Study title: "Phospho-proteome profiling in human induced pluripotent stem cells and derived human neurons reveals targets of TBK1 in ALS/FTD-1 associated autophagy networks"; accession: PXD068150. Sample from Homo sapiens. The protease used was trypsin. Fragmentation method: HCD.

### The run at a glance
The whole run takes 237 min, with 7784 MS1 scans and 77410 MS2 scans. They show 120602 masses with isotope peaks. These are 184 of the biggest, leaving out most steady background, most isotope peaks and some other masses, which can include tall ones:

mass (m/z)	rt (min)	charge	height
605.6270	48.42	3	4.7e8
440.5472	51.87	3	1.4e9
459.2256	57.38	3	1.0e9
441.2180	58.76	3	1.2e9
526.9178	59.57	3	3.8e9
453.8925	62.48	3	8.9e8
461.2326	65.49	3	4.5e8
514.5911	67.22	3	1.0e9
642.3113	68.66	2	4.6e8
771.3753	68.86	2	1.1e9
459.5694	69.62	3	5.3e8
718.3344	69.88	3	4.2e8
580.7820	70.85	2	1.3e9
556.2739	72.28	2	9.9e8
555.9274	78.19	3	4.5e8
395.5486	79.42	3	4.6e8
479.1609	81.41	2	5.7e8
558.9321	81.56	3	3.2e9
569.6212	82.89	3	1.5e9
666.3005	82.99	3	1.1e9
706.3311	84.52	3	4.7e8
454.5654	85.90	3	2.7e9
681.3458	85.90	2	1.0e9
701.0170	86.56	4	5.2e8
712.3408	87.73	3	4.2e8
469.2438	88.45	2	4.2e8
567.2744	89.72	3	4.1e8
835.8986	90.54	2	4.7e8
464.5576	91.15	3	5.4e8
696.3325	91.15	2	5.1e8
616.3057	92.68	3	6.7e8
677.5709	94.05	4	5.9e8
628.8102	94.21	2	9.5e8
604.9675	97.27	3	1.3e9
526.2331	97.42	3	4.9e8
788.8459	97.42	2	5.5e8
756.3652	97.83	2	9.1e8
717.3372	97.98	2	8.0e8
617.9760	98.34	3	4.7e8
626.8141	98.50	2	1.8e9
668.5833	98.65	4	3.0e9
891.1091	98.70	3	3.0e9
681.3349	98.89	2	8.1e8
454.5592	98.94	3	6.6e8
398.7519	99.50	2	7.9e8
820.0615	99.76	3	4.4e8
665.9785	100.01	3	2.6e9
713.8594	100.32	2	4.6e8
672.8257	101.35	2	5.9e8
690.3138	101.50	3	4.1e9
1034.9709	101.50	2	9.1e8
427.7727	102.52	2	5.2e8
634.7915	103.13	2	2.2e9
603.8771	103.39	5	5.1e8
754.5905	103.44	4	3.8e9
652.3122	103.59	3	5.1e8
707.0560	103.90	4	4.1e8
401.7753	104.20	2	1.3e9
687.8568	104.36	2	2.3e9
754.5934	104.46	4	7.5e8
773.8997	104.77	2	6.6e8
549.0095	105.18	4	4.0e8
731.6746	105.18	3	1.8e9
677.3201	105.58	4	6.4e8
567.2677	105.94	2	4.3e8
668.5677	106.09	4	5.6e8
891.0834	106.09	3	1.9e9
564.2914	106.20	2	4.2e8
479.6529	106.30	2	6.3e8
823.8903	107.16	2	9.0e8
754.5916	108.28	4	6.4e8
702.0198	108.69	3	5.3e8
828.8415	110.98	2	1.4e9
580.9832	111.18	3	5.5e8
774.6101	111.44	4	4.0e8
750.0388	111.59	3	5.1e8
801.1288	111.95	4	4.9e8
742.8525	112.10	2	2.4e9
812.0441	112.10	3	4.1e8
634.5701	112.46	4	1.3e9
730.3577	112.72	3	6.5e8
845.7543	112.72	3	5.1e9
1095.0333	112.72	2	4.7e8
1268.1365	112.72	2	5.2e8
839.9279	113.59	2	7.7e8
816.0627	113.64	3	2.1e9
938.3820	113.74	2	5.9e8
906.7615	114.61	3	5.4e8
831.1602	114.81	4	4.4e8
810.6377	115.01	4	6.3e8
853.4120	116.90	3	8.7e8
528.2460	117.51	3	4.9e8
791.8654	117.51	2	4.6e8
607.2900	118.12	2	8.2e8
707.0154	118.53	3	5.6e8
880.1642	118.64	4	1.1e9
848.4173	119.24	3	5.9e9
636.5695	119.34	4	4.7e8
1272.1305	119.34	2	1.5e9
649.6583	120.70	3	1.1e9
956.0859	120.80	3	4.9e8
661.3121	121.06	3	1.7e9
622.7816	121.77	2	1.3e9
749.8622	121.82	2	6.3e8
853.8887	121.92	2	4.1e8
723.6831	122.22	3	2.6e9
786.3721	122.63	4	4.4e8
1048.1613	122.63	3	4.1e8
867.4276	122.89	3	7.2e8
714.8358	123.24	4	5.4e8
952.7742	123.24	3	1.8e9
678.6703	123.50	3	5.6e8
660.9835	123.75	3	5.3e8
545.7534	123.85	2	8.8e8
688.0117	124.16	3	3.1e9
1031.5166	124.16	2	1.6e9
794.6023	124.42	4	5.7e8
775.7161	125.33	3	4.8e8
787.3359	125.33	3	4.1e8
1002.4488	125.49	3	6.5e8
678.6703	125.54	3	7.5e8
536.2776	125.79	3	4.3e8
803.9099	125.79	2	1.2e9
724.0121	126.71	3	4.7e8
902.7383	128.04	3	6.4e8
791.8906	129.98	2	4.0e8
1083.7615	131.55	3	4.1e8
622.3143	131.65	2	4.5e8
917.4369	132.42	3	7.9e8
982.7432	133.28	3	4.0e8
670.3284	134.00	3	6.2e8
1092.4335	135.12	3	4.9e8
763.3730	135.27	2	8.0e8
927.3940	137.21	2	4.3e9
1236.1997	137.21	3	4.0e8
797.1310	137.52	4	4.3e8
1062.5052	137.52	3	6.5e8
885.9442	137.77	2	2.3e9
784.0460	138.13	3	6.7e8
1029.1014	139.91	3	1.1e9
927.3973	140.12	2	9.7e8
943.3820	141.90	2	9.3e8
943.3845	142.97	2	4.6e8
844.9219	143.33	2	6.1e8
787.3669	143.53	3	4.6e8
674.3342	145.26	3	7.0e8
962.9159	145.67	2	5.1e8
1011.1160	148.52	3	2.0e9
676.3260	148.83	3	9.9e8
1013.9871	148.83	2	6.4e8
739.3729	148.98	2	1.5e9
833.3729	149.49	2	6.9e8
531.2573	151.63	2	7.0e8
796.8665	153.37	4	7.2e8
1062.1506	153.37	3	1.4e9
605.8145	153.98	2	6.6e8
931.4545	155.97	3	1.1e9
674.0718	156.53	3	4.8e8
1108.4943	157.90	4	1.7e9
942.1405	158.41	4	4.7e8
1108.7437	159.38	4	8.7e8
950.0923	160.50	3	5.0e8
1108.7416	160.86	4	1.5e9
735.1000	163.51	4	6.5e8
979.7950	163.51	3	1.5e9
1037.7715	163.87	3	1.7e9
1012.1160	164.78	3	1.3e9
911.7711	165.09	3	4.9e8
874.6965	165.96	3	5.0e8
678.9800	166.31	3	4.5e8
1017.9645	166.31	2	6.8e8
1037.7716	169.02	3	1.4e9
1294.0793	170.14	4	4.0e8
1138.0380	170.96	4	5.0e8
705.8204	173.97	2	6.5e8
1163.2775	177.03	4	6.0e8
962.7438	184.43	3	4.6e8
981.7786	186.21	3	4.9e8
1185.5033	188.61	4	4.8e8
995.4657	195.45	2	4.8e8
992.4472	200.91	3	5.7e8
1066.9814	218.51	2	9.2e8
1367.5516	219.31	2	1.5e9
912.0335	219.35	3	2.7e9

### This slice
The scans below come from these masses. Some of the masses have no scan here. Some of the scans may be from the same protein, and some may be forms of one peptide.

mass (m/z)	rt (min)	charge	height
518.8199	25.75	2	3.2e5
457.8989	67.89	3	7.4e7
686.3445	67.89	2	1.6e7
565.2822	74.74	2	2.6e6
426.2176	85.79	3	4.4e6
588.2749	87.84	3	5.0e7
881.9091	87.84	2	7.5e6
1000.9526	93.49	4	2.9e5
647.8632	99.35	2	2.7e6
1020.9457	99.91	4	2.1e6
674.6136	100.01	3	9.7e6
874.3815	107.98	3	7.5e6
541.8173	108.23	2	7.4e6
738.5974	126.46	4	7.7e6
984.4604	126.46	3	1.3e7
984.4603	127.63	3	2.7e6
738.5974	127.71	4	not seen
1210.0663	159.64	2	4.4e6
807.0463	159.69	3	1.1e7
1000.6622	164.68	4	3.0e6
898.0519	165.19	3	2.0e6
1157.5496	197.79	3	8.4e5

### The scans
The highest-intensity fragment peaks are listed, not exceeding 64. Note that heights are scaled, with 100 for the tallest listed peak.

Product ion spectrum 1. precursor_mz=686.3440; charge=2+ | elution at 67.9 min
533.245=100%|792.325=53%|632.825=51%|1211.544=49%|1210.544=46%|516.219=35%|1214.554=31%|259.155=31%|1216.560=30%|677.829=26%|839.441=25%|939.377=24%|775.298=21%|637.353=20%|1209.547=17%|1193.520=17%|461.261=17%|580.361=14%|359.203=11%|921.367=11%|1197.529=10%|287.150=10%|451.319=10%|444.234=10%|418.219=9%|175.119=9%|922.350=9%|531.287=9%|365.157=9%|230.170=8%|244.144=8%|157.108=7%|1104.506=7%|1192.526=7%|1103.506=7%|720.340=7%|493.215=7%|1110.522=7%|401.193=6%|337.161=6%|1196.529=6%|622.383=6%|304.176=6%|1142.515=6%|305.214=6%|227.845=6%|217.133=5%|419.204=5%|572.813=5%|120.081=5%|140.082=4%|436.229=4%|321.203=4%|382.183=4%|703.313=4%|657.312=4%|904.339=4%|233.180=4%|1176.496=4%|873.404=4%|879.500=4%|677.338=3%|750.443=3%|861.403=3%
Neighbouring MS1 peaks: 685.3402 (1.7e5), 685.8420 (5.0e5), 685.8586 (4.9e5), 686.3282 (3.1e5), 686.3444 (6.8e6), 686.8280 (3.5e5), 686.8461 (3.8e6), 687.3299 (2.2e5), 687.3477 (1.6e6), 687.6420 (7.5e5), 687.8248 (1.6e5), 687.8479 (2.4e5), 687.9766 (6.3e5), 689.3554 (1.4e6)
Peptide: RFNDGSDEK[+304.2071]
Match probability: 98%
Source protein: ATP synthase F(1) complex subunit alpha, mitochondrial (ATP5F1A, P25705)
Peak annotations:
533.25,b4
792.33,b7
516.22,b4-NH3
677.83,precursor-NH3++
839.44,y5
775.30,b7-NH3
580.36,y2
921.37,b8
287.15,b2-NH3
451.32,y1
418.22,b3
401.19,b3-NH3
304.18,b2
305.21,tag ion
120.08,Imm-F
904.34,b8-NH3
677.34,precursor-H2O++

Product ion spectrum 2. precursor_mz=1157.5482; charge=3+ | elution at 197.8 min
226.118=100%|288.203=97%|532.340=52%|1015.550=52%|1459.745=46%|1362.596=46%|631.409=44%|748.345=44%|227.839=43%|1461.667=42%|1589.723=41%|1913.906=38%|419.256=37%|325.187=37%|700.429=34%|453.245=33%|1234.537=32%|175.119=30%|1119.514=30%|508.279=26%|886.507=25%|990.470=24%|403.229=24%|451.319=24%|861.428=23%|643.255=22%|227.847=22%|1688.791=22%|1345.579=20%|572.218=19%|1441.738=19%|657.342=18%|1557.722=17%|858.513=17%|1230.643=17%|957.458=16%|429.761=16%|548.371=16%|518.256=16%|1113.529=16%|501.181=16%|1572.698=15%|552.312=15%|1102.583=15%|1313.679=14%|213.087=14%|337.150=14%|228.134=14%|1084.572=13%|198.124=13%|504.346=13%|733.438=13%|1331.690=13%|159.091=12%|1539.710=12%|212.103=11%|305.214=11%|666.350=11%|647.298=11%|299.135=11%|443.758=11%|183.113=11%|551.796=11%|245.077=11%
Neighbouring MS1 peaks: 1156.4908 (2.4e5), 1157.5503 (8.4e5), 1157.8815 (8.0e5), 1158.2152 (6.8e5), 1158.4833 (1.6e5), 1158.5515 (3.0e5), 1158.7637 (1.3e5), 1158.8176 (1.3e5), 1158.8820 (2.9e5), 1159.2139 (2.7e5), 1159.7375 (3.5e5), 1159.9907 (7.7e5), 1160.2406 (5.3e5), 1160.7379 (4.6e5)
Peptide: [+304.2071]-NLVS[+79.9663]WESQTQPQVQVQDEEITEDDLR
Match probability: 99%
Source protein: Syntaxin-7 (STX7, O15400)
Peak annotations:
226.12,QP internal
288.20,y2
532.34,b2
1015.55,b6-H3PO4
1459.75,b10-H3PO4
1362.60,y11
631.41,b3
748.35,y6
1461.67,y12
1589.72,y13
1913.91,y16
419.26,b1
325.19,PQV internal
700.43,b4-H3PO4
453.25,QPQV internal
1234.54,y10
175.12,y1
1119.51,y9
886.51,b5-H3PO4
990.47,y8
403.23,y3
861.43,y7
1688.79,y14
1345.58,y11-NH3
1557.72,b10
1230.64,b8-H3PO4
957.46,y16++
518.26,y4
1113.53,b6
1572.70,y13-NH3
552.31,PQVQV internal
1102.58,b7-H3PO4
228.13,QV internal
198.12,QP-CO internal
504.35,a2
1331.69,b9-H3PO4
159.09,Imm-W
1539.71,b10-H2O
305.21,tag ion
647.30,y5
245.08,DE internal

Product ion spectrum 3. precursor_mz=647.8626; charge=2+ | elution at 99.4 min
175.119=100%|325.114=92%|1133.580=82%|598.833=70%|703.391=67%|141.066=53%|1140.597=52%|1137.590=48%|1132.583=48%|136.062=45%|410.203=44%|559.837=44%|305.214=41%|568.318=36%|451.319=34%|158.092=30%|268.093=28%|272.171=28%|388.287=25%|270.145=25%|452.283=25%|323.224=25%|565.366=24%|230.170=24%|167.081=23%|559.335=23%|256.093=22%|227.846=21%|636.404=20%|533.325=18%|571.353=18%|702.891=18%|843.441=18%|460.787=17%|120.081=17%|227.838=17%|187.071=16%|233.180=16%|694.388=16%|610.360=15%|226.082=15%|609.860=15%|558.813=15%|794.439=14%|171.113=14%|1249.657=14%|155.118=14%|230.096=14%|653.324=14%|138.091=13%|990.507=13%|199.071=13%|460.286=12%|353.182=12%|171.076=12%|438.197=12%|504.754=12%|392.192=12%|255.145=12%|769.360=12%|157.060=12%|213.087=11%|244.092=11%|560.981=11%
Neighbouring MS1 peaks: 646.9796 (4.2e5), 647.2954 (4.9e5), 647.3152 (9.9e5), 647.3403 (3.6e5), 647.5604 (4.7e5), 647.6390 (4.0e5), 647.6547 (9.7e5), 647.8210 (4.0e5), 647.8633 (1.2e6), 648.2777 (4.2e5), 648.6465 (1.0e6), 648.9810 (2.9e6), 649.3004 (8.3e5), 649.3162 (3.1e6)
Peptide: [+304.2071]-FIAQNQNR
Match probability: 90%
Source protein: Melanoma-associated antigen D4 (MAGED4, Q96JG8)
Peak annotations:
175.12,y1
305.21,tag ion
158.09,y1-NH3
452.28,b1
565.37,b2
636.40,b3
843.44,y7
120.08,Imm-F

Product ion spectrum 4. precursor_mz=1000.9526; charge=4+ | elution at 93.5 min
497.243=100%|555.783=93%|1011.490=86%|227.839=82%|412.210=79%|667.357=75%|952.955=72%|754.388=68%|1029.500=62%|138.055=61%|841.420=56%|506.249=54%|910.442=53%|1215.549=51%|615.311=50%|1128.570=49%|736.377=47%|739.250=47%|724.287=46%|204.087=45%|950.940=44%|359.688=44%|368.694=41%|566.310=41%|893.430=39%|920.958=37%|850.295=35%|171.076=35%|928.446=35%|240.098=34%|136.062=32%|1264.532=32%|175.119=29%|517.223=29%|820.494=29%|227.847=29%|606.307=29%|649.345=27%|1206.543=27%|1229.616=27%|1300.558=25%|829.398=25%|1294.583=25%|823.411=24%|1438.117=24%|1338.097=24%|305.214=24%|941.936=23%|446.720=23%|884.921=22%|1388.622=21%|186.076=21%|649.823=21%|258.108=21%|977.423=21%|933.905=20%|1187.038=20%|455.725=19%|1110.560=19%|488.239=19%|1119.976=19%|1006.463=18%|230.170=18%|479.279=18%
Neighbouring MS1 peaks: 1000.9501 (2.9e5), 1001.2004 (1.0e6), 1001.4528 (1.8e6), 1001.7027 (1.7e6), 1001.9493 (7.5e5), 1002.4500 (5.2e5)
Peptide: [+304.2071]-SSSTSSSTVTSSAGSEQQNQSSSGSESTDK[+304.2071]GSS[+79.9663]R
Match probability: 40%
Alternatives: [+304.2071]-SSSTSSSTVTSSAGSEQQNQSSSGSESTDK[+304.2071]GS[+79.9663]SR - 25%; [+304.2071]-SSSTSSSTVTSSAGSEQQNQS[+79.9663]SSGSESTDK[+304.2071]GSSR - 5%; something unlisted - 30%
Source protein: RING1 and YY1-binding protein (RYBP, Q8N488), if the peptide is right
Peak annotations under the best match:
1011.49,b8-H2O
667.36,b4
754.39,b5
1029.50,b8
841.42,b6
910.44,b7-H2O
1128.57,b9
736.38,b5-H2O
566.31,b3
893.43,y15-H3PO4++
928.45,b7
175.12,y1
820.49,y5-H3PO4
649.35,b4-H2O
1229.62,b10
829.40,y14-H3PO4++
823.41,b6-H2O
305.21,tag ion
933.91,y15-NH3++
1110.56,b9-H2O
479.28,b2

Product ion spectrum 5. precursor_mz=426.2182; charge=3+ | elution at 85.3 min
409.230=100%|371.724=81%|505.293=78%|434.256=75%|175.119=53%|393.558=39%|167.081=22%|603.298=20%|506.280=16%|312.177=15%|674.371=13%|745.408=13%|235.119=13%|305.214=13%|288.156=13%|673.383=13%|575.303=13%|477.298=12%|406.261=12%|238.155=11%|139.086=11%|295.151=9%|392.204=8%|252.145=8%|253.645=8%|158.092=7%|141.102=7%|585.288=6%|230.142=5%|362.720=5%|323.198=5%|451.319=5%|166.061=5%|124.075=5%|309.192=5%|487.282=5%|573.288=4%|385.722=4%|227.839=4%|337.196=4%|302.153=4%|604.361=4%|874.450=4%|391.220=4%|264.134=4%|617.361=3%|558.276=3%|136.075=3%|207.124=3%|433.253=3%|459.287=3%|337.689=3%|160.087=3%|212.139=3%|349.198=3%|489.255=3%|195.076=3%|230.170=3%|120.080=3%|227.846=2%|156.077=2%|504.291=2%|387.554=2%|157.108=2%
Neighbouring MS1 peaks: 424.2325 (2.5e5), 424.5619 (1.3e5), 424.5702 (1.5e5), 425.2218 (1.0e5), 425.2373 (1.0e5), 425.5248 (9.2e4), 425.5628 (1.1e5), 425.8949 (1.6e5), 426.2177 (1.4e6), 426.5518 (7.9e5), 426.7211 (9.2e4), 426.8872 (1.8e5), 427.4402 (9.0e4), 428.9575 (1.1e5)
Peptide: [+304.2071]-EAVS[+79.9663]PPHR
Match probability: 99%
Source protein: Phosphatidate cytidylyltransferase 1 (CDS1, Q92903)
Peak annotations:
409.23,y3
505.29,b2
434.26,b1
175.12,y1
393.56,precursor-H3PO4+++
506.28,y4
312.18,y2
674.37,y6-H3PO4
745.41,y7-H3PO4
235.12,PH internal
305.21,tag ion
288.16,y5-H3PO4++
673.38,b4-H3PO4
575.30,y5-H3PO4
477.30,a2
406.26,a1
295.15,y2-NH3
392.20,y3-NH3
253.65,y4++
158.09,y1-NH3
487.28,b2-H2O
604.36,b3
391.22,y3-H2O
207.12,PH-CO internal
337.69,y6-H3PO4++
489.26,y4-NH3
157.11,y1-H2O

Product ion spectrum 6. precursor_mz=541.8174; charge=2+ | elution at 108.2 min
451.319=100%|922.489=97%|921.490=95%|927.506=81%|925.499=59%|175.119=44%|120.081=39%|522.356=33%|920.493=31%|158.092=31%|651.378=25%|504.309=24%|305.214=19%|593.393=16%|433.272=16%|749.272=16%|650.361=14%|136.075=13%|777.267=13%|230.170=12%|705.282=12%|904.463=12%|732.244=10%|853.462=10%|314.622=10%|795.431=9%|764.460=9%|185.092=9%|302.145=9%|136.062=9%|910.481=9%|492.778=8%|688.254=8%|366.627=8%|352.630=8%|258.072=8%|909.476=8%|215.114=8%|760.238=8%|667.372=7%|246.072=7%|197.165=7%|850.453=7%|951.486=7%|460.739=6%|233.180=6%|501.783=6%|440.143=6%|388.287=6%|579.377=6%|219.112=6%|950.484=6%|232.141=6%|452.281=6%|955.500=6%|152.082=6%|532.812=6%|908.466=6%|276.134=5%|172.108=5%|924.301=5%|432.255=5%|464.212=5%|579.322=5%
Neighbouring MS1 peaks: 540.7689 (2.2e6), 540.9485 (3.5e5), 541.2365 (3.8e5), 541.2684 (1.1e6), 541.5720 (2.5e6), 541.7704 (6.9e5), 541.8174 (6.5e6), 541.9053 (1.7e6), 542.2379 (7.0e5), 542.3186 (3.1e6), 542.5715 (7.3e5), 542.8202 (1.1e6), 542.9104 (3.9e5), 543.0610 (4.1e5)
Peptide: [+304.2071]-QAFLSGR
Match probability: 99%
Source protein: Aldehyde dehydrogenase family 3 member A2 (ALDH3A2, P51648)
Peak annotations:
175.12,y1
120.08,Imm-F
158.09,y1-NH3
651.38,b3
504.31,b2
305.21,tag ion
433.27,b1
650.36,y6
764.46,b4
302.15,y3-NH3
215.11,y2-NH3
232.14,y2
532.81,precursor-H2O++
432.26,y4
579.32,y5

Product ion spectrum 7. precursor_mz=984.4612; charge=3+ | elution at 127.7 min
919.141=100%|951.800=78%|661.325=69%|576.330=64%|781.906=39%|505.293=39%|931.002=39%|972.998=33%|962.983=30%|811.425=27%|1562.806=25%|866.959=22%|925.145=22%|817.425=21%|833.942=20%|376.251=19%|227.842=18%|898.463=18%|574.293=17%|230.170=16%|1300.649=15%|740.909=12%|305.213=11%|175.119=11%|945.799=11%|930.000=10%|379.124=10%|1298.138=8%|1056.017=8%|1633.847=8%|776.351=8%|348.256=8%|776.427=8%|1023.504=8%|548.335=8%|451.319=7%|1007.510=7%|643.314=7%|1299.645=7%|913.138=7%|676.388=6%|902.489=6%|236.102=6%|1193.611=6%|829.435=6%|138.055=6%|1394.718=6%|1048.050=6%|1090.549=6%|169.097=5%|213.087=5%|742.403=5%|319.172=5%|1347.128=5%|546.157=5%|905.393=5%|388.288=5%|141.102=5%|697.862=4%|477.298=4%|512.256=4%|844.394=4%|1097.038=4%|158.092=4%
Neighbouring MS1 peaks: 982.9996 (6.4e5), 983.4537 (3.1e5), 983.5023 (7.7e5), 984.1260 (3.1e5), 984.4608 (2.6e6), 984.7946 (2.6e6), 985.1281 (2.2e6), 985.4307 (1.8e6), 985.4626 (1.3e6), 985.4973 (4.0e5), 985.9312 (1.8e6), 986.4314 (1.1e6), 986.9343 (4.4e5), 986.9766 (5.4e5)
Peptide: [+304.2071]-AEAPS[+79.9663]S[+79.9663]PDVAPAGK[+304.2071]EDSPSASGR
Match probability: 99%
Source protein: PHD and RING finger domain-containing protein 1 (PHRF1, Q9P1Y6)
Peak annotations:
951.80,precursor-H3PO4+++
661.33,y7
576.33,b3
781.91,y13++
505.29,b2
973.00,y17++
1562.81,y13
866.96,y15++
817.43,y14++
376.25,b1
574.29,y6
305.21,tag ion
175.12,y1
1633.85,y14
776.35,y8
348.26,a1
548.34,a3
1007.51,y18-H3PO4++
643.31,y7-H2O
902.49,PAGK[+304.2071]ED internal
1394.72,y11
169.10,AP internal
213.09,PD internal
742.40,b5-H3PO4
319.17,y3
905.39,y9
141.10,AP-CO internal
697.86,y11++
477.30,a2
1097.04,b16-H3PO4++
158.09,y1-NH3

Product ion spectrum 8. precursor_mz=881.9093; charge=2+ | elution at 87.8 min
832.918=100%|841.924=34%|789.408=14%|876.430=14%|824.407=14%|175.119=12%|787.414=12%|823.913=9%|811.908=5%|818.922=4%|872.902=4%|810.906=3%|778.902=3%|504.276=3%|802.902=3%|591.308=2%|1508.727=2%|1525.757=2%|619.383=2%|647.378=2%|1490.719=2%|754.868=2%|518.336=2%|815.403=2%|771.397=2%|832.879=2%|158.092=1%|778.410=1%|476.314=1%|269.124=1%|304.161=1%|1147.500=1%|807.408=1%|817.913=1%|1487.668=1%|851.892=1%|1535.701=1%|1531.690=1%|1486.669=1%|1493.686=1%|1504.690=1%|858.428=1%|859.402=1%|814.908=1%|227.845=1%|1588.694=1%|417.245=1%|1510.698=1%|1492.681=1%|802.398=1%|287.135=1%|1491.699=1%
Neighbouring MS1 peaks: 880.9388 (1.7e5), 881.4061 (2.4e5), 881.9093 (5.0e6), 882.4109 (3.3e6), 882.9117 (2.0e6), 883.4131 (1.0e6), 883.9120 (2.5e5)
Peptide: [+304.2071]-GREC[+57.0215]S[+79.9663]PTSSLER
Match probability: 99%
Source protein: PHD and RING finger domain-containing protein 1 (PHRF1, Q9P1Y6)
Peak annotations:
832.92,precursor-H3PO4++
789.41,y7
876.43,b5-H3PO4
175.12,y1
872.90,precursor-H2O++
504.28,y4
591.31,y5
619.38,a3
647.38,b3
1490.72,b11-H3PO4
518.34,b2
771.40,y7-H2O
158.09,y1-NH3
304.16,y2
1147.50,y10-H3PO4
807.41,b4
858.43,y8-H3PO4
1588.69,b11
417.25,y3
287.14,y2-NH3

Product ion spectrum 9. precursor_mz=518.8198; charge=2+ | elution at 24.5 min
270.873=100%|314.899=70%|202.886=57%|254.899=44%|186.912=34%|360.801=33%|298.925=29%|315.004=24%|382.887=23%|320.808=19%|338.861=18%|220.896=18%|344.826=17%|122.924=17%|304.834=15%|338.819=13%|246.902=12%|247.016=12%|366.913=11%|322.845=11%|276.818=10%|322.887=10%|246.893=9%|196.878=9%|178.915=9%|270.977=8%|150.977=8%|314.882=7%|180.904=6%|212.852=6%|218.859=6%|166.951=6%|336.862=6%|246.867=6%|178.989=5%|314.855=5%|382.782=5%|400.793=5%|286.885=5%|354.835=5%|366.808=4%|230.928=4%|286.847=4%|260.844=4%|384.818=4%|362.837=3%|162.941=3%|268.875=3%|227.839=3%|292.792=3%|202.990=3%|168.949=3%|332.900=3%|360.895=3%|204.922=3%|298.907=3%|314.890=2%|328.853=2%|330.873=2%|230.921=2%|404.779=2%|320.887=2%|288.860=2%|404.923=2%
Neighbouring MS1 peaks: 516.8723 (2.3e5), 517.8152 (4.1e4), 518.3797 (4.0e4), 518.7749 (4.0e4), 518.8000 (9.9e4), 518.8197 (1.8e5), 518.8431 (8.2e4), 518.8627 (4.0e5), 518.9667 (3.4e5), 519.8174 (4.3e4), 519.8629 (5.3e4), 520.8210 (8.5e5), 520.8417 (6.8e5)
Peptide: not identified

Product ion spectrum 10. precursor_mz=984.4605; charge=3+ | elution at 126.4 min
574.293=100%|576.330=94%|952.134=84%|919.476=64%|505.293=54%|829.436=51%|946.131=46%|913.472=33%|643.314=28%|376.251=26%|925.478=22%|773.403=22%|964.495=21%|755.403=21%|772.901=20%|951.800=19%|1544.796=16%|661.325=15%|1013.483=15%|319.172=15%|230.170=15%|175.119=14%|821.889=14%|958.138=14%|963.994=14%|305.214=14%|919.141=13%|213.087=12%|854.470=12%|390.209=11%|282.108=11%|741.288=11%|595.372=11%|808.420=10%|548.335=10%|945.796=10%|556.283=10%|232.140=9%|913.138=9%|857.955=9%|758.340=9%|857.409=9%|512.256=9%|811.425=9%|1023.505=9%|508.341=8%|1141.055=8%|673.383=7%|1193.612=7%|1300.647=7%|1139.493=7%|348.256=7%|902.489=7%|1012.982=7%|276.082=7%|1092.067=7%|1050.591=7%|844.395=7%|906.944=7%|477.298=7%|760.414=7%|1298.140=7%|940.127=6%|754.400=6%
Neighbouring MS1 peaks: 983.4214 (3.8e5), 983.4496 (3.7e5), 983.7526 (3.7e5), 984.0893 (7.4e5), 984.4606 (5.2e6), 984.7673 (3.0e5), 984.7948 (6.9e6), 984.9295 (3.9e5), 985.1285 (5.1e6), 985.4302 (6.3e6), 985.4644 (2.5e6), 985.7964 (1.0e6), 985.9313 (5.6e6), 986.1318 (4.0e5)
The same precursor as scan 7. A modification may sit on another residue here, which would move the fragments between the two sites. Recurring here: that scan's b1, b2, b3, y1, y3 and y6.
Peptide: [+304.2071]-AEAPSS[+79.9663]PDVAPAGK[+304.2071]EDS[+79.9663]PSASGR
Match probability: 98%
Source protein: PHD and RING finger domain-containing protein 1 (PHRF1, Q9P1Y6)
Peak annotations:
574.29,y6
576.33,b3
505.29,b2
829.44,b6-H3PO4
643.31,y7-H3PO4
376.25,b1
773.40,y13-H3PO4++ isotope
964.50,y17-H3PO4++ isotope
772.90,y13-H3PO4++
951.80,precursor-H3PO4+++
1544.80,y13-H3PO4
1013.48,y17++ isotope
319.17,y3
175.12,y1
821.89,y13++
963.99,y17-H3PO4++
305.21,tag ion
213.09,PD internal
390.21,y4
741.29,y7
808.42,y14-H3PO4++
548.34,a3
556.28,y6-H2O
232.14,y2
857.96,y15-H3PO4++
758.34,y8-H3PO4
857.41,y14++
673.38,b4
1139.49,b8
348.26,a1
902.49,PAGK[+304.2071]ED internal
1012.98,y17++
906.94,y15++
477.30,a2
760.41,b5

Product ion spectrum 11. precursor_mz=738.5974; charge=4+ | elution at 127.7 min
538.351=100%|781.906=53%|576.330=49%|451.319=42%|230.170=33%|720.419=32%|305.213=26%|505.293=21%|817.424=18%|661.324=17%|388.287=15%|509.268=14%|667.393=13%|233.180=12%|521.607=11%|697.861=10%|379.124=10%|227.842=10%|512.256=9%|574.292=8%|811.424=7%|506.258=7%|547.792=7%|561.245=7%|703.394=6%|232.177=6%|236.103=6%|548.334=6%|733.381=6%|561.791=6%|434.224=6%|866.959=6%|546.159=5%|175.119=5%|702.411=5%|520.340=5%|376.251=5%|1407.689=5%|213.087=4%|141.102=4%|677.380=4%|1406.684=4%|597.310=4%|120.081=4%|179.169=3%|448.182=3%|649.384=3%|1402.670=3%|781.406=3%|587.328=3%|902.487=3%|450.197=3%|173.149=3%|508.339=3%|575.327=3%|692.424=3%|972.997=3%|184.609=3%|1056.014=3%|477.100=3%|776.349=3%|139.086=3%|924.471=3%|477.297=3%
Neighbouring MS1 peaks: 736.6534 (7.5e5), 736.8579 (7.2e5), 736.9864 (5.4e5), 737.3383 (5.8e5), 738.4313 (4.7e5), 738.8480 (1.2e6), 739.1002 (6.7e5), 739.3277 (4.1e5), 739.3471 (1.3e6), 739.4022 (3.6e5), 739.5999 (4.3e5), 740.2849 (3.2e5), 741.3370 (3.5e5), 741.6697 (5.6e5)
Same neutral mass as scan 10, in a different charge state. A modification may sit on another residue here, which would move the fragments between the two sites. Recurring here: that scan's b1, b2, b3, y1 and y6.
Peptide: [+304.2071]-AEAPS[+79.9663]S[+79.9663]PDVAPAGK[+304.2071]EDSPSASGR
Match probability: 99%
Source protein: PHD and RING finger domain-containing protein 1 (PHRF1, Q9P1Y6)
Peak annotations:
781.91,y13++
576.33,b3
305.21,tag ion
505.29,b2
817.42,y14++
661.32,y7
521.61,y13+++
697.86,y11++
574.29,y6
548.33,a3
733.38,y12++
866.96,y15++
175.12,y1
376.25,b1
677.38,K[+304.2071]ED internal
902.49,PAGK[+304.2071]ED internal
973.00,y17++
776.35,y8
924.47,y16++
477.30,a2

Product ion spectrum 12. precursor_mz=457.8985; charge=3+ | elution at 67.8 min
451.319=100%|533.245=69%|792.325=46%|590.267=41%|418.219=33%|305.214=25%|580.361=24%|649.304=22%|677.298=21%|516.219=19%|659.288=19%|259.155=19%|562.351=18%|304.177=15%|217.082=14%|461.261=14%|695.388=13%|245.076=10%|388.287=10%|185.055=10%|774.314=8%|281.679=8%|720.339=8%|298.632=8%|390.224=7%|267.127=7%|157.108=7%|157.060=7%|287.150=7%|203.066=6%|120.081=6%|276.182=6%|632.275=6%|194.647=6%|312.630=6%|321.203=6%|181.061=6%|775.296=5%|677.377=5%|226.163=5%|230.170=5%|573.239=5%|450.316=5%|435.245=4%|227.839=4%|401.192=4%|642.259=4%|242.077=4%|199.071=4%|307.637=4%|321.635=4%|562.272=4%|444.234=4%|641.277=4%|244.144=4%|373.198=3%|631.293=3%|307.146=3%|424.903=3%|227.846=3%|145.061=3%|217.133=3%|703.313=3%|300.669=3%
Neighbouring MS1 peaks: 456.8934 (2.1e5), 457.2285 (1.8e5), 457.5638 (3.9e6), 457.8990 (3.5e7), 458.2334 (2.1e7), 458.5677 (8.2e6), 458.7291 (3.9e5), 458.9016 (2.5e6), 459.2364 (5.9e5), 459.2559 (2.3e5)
Same neutral mass as scan 1, at another charge and at about the same time. Recurring here: that scan's b2, b3, b4, b7, y1 and y2.
Peptide: RFNDGSDEK[+304.2071]
Match probability: 99%
Source protein: ATP synthase F(1) complex subunit alpha, mitochondrial (ATP5F1A, P25705)
Peak annotations:
451.32,y1
533.25,b4
792.33,b7
590.27,b5
418.22,b3
305.21,tag ion
580.36,y2
649.30,a6
677.30,b6
516.22,b4-NH3
659.29,b6-H2O
562.35,y2-H2O
304.18,b2
217.08,DE-CO internal
695.39,y3
245.08,DE internal
185.06,SD-H2O internal
774.31,b7-H2O
281.68,y2-H2O++
390.22,a3
267.13,b4++
287.15,b2-NH3
203.07,SD internal
120.08,Imm-F
276.18,a2
775.30,b7-NH3
677.38,y3-H2O
226.16,y1++
573.24,b5-NH3
401.19,b3-NH3
562.27,a5
145.06,GS internal

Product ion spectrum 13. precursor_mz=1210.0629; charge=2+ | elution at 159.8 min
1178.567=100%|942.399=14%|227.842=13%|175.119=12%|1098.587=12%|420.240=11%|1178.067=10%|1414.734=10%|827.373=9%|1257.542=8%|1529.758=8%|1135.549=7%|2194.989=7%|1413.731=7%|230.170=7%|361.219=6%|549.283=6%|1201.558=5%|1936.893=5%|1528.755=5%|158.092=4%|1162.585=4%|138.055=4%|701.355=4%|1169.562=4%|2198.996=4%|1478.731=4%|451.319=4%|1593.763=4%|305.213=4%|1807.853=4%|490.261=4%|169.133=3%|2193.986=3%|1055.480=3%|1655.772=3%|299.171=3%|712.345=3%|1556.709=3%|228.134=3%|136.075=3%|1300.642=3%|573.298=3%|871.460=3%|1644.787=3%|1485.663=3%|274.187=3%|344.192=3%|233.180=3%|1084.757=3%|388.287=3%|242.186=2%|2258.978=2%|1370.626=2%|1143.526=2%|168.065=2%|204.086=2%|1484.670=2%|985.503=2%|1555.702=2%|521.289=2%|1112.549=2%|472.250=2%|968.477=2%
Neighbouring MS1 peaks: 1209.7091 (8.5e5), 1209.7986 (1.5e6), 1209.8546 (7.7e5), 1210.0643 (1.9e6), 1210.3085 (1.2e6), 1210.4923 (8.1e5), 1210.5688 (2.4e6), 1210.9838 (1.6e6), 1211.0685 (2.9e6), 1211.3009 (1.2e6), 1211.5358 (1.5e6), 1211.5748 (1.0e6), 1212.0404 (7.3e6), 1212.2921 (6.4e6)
Peptide: [+304.2071]-DEYDDLSDLNAVQM[+15.9949]ESVR
Match probability: 99%
Source protein: Membrane-associated progesterone receptor component 2 (PGRMC2, O15173)
Peak annotations:
942.40,b5
175.12,y1
1098.59,y10-CH4SO
420.24,b1
1178.07,precursor-CH4SO++
1414.73,y13-CH4SO isotope
827.37,b4
1257.54,b8
1529.76,y14-CH4SO isotope
1413.73,y13-CH4SO
361.22,y3
549.28,b2
1201.56,precursor-NH3++
1528.76,y14-CH4SO
158.09,y1-NH3
1162.59,y10
701.36,y6-CH4SO
305.21,tag ion
490.26,y4
1055.48,b6
299.17,LNA internal
712.35,b3
1556.71,b11 isotope
136.08,Imm-Y
1300.64,y12-CH4SO
573.30,y5-CH4SO
871.46,y8-CH4SO
1485.66,b10 isotope
274.19,y2
344.19,y3-NH3
1370.63,b9
1484.67,b10
985.50,y9-CH4SO
1555.70,b11
521.29,a2
472.25,y4-H2O

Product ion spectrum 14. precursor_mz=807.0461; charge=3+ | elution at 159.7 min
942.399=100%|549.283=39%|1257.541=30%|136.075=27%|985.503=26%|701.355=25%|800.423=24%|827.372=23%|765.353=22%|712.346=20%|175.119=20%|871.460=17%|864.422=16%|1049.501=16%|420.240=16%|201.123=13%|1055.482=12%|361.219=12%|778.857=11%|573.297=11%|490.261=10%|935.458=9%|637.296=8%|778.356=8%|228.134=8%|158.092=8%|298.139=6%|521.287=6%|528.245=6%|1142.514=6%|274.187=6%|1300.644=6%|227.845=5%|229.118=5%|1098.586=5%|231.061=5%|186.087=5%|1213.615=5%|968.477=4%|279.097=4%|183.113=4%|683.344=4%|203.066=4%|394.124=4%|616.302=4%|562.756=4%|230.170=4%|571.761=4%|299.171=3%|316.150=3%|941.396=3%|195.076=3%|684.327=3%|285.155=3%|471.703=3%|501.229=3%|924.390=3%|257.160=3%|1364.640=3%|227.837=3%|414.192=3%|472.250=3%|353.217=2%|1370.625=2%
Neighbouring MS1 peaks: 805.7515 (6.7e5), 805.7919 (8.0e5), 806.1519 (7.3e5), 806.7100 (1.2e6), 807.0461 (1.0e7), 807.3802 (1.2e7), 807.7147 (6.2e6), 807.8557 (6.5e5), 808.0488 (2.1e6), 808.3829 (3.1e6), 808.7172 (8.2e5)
The same neutral mass as scan 13, at another charge and at about the same time. The peaks in common include that scan's b5, b6, b8, b9, y1, y2, y3 and y4.
Peptide: [+304.2071]-DEYDDLSDLNAVQM[+15.9949]ESVR
Match probability: 99%
Source protein: Membrane-associated progesterone receptor component 2 (PGRMC2, O15173)
Peak annotations:
942.40,b5
549.28,b2
1257.54,b8
136.08,Imm-Y
985.50,y9-CH4SO
701.36,y6-CH4SO
800.42,y7-CH4SO
827.37,b4
765.35,y6
712.35,b3
175.12,y1
871.46,y8-CH4SO
864.42,y7
1049.50,y9
420.24,b1
201.12,LS internal
1055.48,b6
361.22,y3
573.30,y5-CH4SO
490.26,y4
935.46,y8
637.30,y5
228.13,LN internal
158.09,y1-NH3
298.14,DLS-H2O internal
521.29,a2
1142.51,b7
274.19,y2
1300.64,y12-CH4SO
229.12,DL internal
1098.59,y10-CH4SO
231.06,DD internal
186.09,NA internal
1213.62,y11-CH4SO
279.10,YD internal
183.11,LS-H2O internal
203.07,SD internal
394.12,YDD internal
299.17,LNA internal
316.15,DLS internal
285.16,NAV internal
924.39,b5-H2O
257.16,y2-NH3
1364.64,y12
472.25,y4-H2O
1370.63,b9

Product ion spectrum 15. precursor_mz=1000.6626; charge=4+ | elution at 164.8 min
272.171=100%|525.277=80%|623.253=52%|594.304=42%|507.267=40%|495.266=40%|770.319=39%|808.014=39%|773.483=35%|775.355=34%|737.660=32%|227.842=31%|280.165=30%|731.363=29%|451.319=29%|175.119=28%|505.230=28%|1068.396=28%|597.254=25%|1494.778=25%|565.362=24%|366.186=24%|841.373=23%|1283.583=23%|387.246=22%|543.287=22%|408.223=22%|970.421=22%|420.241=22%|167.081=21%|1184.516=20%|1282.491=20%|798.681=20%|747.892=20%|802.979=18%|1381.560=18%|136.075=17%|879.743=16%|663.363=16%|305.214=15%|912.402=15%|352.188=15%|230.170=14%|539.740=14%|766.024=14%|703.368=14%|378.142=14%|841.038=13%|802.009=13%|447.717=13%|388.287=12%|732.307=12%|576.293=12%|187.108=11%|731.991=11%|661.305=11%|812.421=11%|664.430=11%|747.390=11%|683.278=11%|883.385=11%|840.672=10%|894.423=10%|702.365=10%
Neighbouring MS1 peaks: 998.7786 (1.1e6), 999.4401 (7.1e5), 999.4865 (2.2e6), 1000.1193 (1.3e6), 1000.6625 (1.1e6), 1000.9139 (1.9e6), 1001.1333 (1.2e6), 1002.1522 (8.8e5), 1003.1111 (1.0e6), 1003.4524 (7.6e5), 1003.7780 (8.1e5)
Peptide: [+304.2071]-DSSHYDS[+79.9663]DGDK[+304.2071]S[+79.9663]DDNLVVDVSNEDPSS[+79.9663]PR
Match probability: 85%
Alternatives: [+304.2071]-DSSHYDS[+79.9663]DGDK[+304.2071]S[+79.9663]DDNLVVDVSNEDPS[+79.9663]SPR - 10%
Source protein: Transducin-like enhancer protein 1 (TLE1, Q04724)
Peak annotations under the best match:
272.17,y2
525.28,y5-H3PO4
623.25,y5
594.30,b3
507.27,b2
731.36,b4
175.12,y1
505.23,b6++
1068.40,y9
597.25,b8-H3PO4++
366.19,b4++
1283.58,y12-H3PO4
970.42,y9-H3PO4
420.24,b1
1184.52,y11-H3PO4
1282.49,y11
802.98,b15+++
1381.56,y12
136.08,Imm-Y
305.21,tag ion
539.74,b7-H3PO4++
703.37,a4
447.72,b5++
732.31,y13-NH3++
576.29,b3-H2O
187.11,VS internal
683.28,b10-H3PO4++
883.39,y8-H3PO4
840.67,b16+++
894.42,b5

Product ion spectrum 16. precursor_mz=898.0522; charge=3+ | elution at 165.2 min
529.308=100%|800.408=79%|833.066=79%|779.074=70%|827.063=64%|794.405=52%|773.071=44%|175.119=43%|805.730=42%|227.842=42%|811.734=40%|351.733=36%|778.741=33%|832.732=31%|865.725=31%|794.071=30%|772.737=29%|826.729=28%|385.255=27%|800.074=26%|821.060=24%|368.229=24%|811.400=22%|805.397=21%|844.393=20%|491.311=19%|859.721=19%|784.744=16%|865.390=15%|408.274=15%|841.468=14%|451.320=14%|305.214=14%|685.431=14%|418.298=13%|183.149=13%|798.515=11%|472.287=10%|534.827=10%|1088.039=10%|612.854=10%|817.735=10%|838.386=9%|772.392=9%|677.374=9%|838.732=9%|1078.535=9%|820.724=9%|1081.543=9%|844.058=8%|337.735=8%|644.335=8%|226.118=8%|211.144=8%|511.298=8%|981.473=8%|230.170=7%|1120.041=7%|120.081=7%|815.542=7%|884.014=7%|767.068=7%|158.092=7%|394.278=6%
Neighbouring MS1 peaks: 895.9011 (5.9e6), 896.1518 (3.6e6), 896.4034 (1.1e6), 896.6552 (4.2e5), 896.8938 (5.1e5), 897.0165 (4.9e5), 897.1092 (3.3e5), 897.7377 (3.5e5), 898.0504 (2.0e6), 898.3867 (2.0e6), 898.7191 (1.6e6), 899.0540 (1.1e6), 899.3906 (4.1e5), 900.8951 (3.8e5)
Peptide: [+304.2071]-LQRLPS[+79.9663]SSS[+79.9663]EM[+15.9949]GS[+79.9663]QDGSPLR
Match probability: 45%
Alternatives: [+304.2071]-LQRLPS[+79.9663]SS[+79.9663]SEM[+15.9949]GS[+79.9663]QDGSPLR - 25%; [+304.2071]-LQRLPS[+79.9663]SS[+79.9663]S[+79.9663]EM[+15.9949]GSQDGSPLR - 10%; [+304.2071]-LQRLPS[+79.9663]S[+79.9663]SSEM[+15.9949]GS[+79.9663]QDGSPLR - 5%
Source protein: Glutathione hydrolase 7 (GGT7, Q9UJ14)
Peak annotations under the best match:
529.31,y5
175.12,y1
351.73,b3++
865.73,precursor-H3PO4+++ isotope
385.26,y3
368.23,y3-NH3
491.31,b6-H3PO4++
865.39,precursor-H3PO4+++
408.27,b4++
305.21,tag ion
685.43,b3-NH3
418.30,b1
798.52,b4-NH3
472.29,y4
534.83,b7-H3PO4++
772.39,y7
644.34,y6
511.30,y5-H2O
815.54,b4
158.09,y1-NH3

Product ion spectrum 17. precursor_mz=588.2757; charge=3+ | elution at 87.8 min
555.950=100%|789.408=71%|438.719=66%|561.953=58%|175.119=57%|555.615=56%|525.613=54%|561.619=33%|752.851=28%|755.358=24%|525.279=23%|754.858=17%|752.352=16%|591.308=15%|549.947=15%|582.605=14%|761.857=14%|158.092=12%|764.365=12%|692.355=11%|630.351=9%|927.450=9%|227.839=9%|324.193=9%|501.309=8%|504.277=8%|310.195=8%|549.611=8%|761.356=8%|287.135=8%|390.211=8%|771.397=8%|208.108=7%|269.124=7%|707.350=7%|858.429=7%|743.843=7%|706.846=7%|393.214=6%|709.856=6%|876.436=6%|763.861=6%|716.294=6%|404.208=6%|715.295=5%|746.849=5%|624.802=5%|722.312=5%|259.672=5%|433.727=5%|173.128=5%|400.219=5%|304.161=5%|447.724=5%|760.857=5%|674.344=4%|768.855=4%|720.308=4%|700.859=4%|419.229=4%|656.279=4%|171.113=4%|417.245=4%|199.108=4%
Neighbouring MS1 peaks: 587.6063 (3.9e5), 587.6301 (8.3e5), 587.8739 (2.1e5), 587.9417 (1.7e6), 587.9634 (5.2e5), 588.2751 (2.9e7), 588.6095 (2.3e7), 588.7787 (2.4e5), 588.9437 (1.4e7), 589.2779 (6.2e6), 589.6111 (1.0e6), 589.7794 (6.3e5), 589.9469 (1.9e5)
The same neutral mass as scan 8, in a different charge state and at about the same time. The peaks in common include that scan's y1, y2, y3, y4, y5 and y7.
Peptide: [+304.2071]-GREC[+57.0215]S[+79.9663]PTSSLER
Match probability: 99%
Source protein: PHD and RING finger domain-containing protein 1 (PHRF1, Q9P1Y6)
Peak annotations:
555.95,precursor-H3PO4+++ isotope
789.41,y7
438.72,b5-H3PO4++
175.12,y1
555.62,precursor-H3PO4+++
591.31,y5
582.61,precursor-NH3+++
158.09,y1-NH3
692.36,y6
630.35,b3-NH3
324.19,b3++
501.31,b2-NH3
504.28,y4
287.14,y2-NH3
771.40,y7-H2O
858.43,y8-H3PO4
876.44,b5-H3PO4
404.21,b4++
624.80,b9-H3PO4++
259.67,b2++
400.22,y3-NH3
304.16,y2
674.34,y6-H2O
171.11,PT-CO internal
417.25,y3
199.11,PT internal

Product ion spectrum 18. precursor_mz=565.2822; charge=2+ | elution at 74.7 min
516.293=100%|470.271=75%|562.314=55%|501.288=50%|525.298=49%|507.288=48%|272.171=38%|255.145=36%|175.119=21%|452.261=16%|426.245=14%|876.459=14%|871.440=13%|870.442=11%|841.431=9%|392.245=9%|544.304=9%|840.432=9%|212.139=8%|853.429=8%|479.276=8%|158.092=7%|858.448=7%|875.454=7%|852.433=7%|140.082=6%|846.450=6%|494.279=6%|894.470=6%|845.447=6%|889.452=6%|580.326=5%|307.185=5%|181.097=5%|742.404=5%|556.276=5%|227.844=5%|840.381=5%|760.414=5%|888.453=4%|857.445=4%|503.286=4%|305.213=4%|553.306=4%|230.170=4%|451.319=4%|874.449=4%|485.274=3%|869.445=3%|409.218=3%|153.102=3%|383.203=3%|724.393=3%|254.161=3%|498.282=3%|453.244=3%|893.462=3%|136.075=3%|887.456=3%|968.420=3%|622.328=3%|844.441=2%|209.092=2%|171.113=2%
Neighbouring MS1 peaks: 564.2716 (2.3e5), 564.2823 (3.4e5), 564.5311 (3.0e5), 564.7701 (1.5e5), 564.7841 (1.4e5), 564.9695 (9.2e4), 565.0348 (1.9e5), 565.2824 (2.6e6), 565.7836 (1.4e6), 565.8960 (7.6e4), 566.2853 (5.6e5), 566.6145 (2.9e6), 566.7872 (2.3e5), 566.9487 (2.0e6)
Peptide: [+304.2071]-SST[+79.9663]PTPR
Match probability: 95%
Source protein: Transducin-like enhancer protein 1 (TLE1, Q04724)
Peak annotations:
516.29,precursor-H3PO4++
470.27,y4
562.31,b3-H3PO4
272.17,y2
255.15,y2-NH3
175.12,y1
452.26,y4-H2O
392.25,b1
479.28,b2
158.09,y1-NH3
556.28,precursor-H2O++
840.38,b5-H2O
760.41,b5-H3PO4
305.21,tag ion
553.31,y5-H3PO4
254.16,y2-H2O
453.24,y4-NH3

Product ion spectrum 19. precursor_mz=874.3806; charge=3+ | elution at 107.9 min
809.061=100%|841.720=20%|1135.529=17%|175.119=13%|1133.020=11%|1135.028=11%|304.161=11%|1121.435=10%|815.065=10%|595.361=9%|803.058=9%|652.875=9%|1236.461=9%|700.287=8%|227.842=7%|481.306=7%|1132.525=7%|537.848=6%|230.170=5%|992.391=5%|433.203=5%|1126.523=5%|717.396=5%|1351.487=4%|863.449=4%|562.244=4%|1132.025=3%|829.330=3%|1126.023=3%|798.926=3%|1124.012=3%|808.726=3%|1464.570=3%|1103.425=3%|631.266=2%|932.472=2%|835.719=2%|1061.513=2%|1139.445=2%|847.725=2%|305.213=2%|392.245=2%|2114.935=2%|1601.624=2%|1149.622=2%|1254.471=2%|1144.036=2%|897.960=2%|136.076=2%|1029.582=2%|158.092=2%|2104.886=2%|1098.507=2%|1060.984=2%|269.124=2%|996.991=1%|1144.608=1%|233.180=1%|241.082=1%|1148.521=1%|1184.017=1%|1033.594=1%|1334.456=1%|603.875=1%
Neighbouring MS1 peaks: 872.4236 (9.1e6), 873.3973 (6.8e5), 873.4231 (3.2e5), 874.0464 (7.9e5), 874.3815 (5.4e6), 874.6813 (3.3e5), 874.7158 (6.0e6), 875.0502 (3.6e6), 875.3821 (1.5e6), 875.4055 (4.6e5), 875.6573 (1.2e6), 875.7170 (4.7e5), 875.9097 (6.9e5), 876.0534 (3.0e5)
Peptide: [+304.2071]-SK[+304.2071]HLDDEYES[+79.9663]S[+79.9663]EEER
Match probability: 99%
Source protein: Melanoma-associated antigen D4 (MAGED4, Q96JG8)
Peak annotations:
841.72,precursor-H3PO4+++
175.12,y1
304.16,y2
595.36,b5++
652.88,b6++
481.31,b3++
537.85,b4++
433.20,y3
717.40,b7++
863.45,b9++
562.24,y4
798.93,b8++
631.27,y5-H3PO4
305.21,tag ion
392.25,b1
897.96,b10-H3PO4++
136.08,Imm-Y
158.09,y1-NH3

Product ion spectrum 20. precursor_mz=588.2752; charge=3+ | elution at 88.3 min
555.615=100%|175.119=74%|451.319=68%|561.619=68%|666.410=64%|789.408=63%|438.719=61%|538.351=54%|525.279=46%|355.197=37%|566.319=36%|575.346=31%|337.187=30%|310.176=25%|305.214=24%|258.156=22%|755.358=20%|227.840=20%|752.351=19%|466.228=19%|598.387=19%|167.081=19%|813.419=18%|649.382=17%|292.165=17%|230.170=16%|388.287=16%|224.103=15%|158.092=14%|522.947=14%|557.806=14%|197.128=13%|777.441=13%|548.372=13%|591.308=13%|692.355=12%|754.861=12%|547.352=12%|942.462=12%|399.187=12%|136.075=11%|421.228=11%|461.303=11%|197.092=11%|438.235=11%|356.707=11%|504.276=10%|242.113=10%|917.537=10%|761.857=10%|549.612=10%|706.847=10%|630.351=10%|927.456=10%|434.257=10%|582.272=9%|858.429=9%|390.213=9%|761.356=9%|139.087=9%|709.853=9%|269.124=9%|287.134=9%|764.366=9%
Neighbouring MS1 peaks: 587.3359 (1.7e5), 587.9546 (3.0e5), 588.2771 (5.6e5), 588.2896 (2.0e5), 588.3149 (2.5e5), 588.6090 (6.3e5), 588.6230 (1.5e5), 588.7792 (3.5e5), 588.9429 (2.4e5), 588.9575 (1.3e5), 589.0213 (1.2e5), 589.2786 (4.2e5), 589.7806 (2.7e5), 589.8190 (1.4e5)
Same neutral mass as scan 8, in a different charge state. The peaks in common include scan 8's y1, y4, y5 and y7.
Peptide: [+304.2071]-GREC[+57.0215]S[+79.9663]PTSSLER
Match probability: 99%
Source protein: PHD and RING finger domain-containing protein 1 (PHRF1, Q9P1Y6)
Peak annotations:
555.62,precursor-H3PO4+++
175.12,y1
789.41,y7
438.72,b5-H3PO4++
305.21,tag ion
158.09,y1-NH3
591.31,y5
692.36,y6
504.28,y4
630.35,b3-NH3
582.27,precursor-H2O+++
858.43,y8-H3PO4
287.13,y2-NH3

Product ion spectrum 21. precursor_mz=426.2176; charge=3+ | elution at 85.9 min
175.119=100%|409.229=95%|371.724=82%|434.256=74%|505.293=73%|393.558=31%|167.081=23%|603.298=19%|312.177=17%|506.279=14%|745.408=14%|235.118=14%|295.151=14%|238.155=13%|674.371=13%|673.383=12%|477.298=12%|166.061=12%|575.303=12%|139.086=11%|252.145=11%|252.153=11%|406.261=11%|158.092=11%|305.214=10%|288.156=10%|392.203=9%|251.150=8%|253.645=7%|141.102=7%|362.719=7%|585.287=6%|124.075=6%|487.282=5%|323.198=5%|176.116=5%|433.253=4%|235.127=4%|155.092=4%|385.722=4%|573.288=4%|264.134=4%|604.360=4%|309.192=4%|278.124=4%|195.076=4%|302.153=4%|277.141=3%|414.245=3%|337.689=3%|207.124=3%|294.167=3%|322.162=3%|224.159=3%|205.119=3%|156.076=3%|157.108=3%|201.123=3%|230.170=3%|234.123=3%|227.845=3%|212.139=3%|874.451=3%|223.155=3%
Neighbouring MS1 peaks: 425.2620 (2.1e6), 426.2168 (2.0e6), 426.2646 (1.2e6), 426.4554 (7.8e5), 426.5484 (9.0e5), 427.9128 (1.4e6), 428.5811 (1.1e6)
Same precursor as scan 5. Recurring here: that scan's b1, b2, b3, y1, y2, y3, y4 and y4++.
Peptide: [+304.2071]-EAVS[+79.9663]PPHR
Match probability: 99%
Source protein: Phosphatidate cytidylyltransferase 1 (CDS1, Q92903)
Peak annotations:
175.12,y1
409.23,y3
434.26,b1
505.29,b2
393.56,precursor-H3PO4+++
312.18,y2
506.28,y4
745.41,y7-H3PO4
235.12,PH internal
295.15,y2-NH3
674.37,y6-H3PO4
673.38,b4-H3PO4
477.30,a2
575.30,y5-H3PO4
406.26,a1
158.09,y1-NH3
305.21,tag ion
288.16,y5-H3PO4++
392.20,y3-NH3
253.65,y4++
487.28,b2-H2O
604.36,b3
337.69,y6-H3PO4++
207.12,PH-CO internal
294.17,y2-H2O
205.12,y3++
157.11,y1-H2O

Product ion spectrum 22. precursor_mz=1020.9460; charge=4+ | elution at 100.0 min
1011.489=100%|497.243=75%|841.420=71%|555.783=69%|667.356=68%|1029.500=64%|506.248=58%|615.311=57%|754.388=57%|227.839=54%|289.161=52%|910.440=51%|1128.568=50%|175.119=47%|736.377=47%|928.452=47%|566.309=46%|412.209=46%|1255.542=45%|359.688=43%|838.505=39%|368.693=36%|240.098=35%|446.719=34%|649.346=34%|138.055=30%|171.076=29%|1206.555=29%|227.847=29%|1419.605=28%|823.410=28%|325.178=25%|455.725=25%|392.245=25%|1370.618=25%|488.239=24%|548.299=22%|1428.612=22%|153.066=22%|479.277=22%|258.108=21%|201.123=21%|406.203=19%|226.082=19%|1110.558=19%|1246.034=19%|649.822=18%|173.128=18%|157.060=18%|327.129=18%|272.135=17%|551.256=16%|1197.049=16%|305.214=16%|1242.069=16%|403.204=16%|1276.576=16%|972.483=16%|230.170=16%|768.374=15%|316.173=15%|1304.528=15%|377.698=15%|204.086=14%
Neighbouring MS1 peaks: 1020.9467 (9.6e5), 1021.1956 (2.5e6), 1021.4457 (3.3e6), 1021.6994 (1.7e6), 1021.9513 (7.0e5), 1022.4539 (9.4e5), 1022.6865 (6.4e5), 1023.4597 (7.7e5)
Peptide: [+304.2071]-SSSTSSSTVTS[+79.9663]SAGS[+79.9663]EQQNQSSSGSESTDK[+304.2071]GSSR
Match probability: 15%
Alternatives: [+304.2071]-SSSTSSSTVTS[+79.9663]SAGSEQQNQS[+79.9663]SSGSESTDK[+304.2071]GSSR - 15%; [+304.2071]-SSSTSSSTVTSS[+79.9663]AGS[+79.9663]EQQNQSSSGSESTDK[+304.2071]GSSR - 5%; [+304.2071]-SSSTSSSTVTSSAGS[+79.9663]EQQNQS[+79.9663]SSGSESTDK[+304.2071]GSSR - 5%; something unlisted - 60%
Source protein: RING1 and YY1-binding protein (RYBP, Q8N488), if the peptide is right
Peak annotations under the best match:
1011.49,b8-H2O
841.42,b6
667.36,b4
1029.50,b8
754.39,b5
910.44,b7-H2O
1128.57,b9
175.12,y1
736.38,b5-H2O
928.45,b7
566.31,b3
1255.54,y21-NH3++
838.51,y5
240.10,EQ-H2O internal
649.35,b4-H2O
823.41,b6-H2O
392.25,b1
548.30,b3-H2O
479.28,b2
258.11,EQ internal
201.12,TV internal
406.20,y4
1110.56,b9-H2O
173.13,TV-CO internal
305.21,tag ion

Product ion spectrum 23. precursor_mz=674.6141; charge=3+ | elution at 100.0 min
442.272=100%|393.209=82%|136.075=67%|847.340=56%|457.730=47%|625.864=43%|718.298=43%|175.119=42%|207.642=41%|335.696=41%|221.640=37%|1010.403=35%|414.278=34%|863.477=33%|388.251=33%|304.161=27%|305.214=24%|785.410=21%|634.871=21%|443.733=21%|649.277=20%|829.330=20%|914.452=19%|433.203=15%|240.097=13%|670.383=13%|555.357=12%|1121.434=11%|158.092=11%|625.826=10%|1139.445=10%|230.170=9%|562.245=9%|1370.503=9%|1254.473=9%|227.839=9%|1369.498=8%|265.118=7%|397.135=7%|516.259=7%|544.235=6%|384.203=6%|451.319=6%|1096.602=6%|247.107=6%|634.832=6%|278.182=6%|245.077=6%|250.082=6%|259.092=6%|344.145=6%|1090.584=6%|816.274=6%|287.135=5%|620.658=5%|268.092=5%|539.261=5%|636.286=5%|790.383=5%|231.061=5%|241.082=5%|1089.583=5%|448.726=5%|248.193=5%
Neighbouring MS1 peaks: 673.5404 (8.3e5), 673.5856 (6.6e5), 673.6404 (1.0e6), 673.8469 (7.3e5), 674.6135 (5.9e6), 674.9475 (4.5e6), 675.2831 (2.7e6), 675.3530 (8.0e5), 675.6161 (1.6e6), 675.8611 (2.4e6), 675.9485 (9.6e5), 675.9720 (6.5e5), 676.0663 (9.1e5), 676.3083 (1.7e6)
Against scan 19, this peptide measures about 599.30 Da lighter. The peaks in common include scan 19's y1, y2, y3 and y4.
Peptide: [+304.2071]-HLDDEYES[+79.9663]SEEER
Match probability: 95%
Source protein: Melanoma-associated antigen D4 (MAGED4, Q96JG8)
Peak annotations:
442.27,b1
393.21,b4++
136.08,Imm-Y
847.34,y7-H3PO4
457.73,b5++
718.30,y6-H3PO4
175.12,y1
335.70,b3++
221.64,b1++
1010.40,y8-H3PO4
414.28,a1
304.16,y2
305.21,tag ion
785.41,b4
649.28,y5
914.45,b5
433.20,y3
670.38,b3
555.36,b2
158.09,y1-NH3
1139.45,y9-H3PO4
562.25,y4
1370.50,y11-H3PO4 isotope
1254.47,y10-H3PO4
1369.50,y11-H3PO4
544.24,y4-H2O
384.20,b4-H2O++
278.18,b2++
245.08,DE internal
259.09,EE internal
344.15,LDD internal
816.27,y6
287.14,y2-NH3
539.26,b6++
231.06,DD internal
241.08,EE-H2O internal
448.73,b5-H2O++

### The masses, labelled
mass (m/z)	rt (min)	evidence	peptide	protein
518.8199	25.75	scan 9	no label	-
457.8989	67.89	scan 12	RFNDGSDEK[+304.2071]	ATP5F1A
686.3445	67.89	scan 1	RFNDGSDEK[+304.2071]	ATP5F1A
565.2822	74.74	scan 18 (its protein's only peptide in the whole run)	[+304.2071]-SST[+79.9663]PTPR	TLE1 (rests on one peptide)
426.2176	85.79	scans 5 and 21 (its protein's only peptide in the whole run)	[+304.2071]-EAVS[+79.9663]PPHR	CDS1 (rests on one peptide)
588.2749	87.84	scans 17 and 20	[+304.2071]-GREC[+57.0215]S[+79.9663]PTSSLER	PHRF1
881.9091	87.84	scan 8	[+304.2071]-GREC[+57.0215]S[+79.9663]PTSSLER	PHRF1
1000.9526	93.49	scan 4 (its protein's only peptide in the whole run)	[+304.2071]-SSSTSSSTVTSSAGSEQQNQSSSGSESTDK[+304.2071]GSS[+79.9663]R (only a guess)	RYBP, if the peptide is right (rests on one peptide)
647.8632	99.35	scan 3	[+304.2071]-FIAQNQNR	MAGED4
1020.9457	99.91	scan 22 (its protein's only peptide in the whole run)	[+304.2071]-SSSTSSSTVTS[+79.9663]SAGS[+79.9663]EQQNQSSSGSESTDK[+304.2071]GSSR (only a guess)	RYBP, if the peptide is right (rests on one peptide)
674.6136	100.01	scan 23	[+304.2071]-HLDDEYES[+79.9663]SEEER	MAGED4
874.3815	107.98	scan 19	[+304.2071]-SK[+304.2071]HLDDEYES[+79.9663]S[+79.9663]EEER	MAGED4
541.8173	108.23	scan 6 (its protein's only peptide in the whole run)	[+304.2071]-QAFLSGR	ALDH3A2 (rests on one peptide)
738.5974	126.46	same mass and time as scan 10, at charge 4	[+304.2071]-AEAPSS[+79.9663]PDVAPAGK[+304.2071]EDS[+79.9663]PSASGR	PHRF1
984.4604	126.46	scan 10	[+304.2071]-AEAPSS[+79.9663]PDVAPAGK[+304.2071]EDS[+79.9663]PSASGR	PHRF1
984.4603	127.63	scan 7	[+304.2071]-AEAPS[+79.9663]S[+79.9663]PDVAPAGK[+304.2071]EDSPSASGR	PHRF1
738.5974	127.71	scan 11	[+304.2071]-AEAPS[+79.9663]S[+79.9663]PDVAPAGK[+304.2071]EDSPSASGR	PHRF1
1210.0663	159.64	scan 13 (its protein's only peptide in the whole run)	[+304.2071]-DEYDDLSDLNAVQM[+15.9949]ESVR	PGRMC2 (rests on one peptide)
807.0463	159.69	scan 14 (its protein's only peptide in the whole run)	[+304.2071]-DEYDDLSDLNAVQM[+15.9949]ESVR	PGRMC2 (rests on one peptide)
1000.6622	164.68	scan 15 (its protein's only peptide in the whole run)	[+304.2071]-DSSHYDS[+79.9663]DGDK[+304.2071]S[+79.9663]DDNLVVDVSNEDPSS[+79.9663]PR (site uncertain)	TLE1 (rests on one peptide)
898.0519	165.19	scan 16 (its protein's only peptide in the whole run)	[+304.2071]-LQRLPS[+79.9663]SSS[+79.9663]EM[+15.9949]GS[+79.9663]QDGSPLR (site uncertain)	GGT7 (rests on one peptide)
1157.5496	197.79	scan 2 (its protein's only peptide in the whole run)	[+304.2071]-NLVS[+79.9663]WESQTQPQVQVQDEEITEDDLR	STX7 (rests on one peptide)

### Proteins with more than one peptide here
- Scans 3, 19 and 23: 3 peptides of Melanoma-associated antigen D4 (MAGED4, Q96JG8). These scans cover residues 349-363 and 592-599 of its 741 residues.
- Scans 7, 8, 10, 11, 17 and 20: 2 peptides of PHD and RING finger domain-containing protein 1 (PHRF1, Q9P1Y6). These scans cover residues 1120-1131 and 1355-1377 of its 1649 residues.
- Scans 15 and 18: 2 peptides of Transducin-like enhancer protein 1 (TLE1, Q04724). These scans cover residues 233-261 and 317-323 of its 770 residues.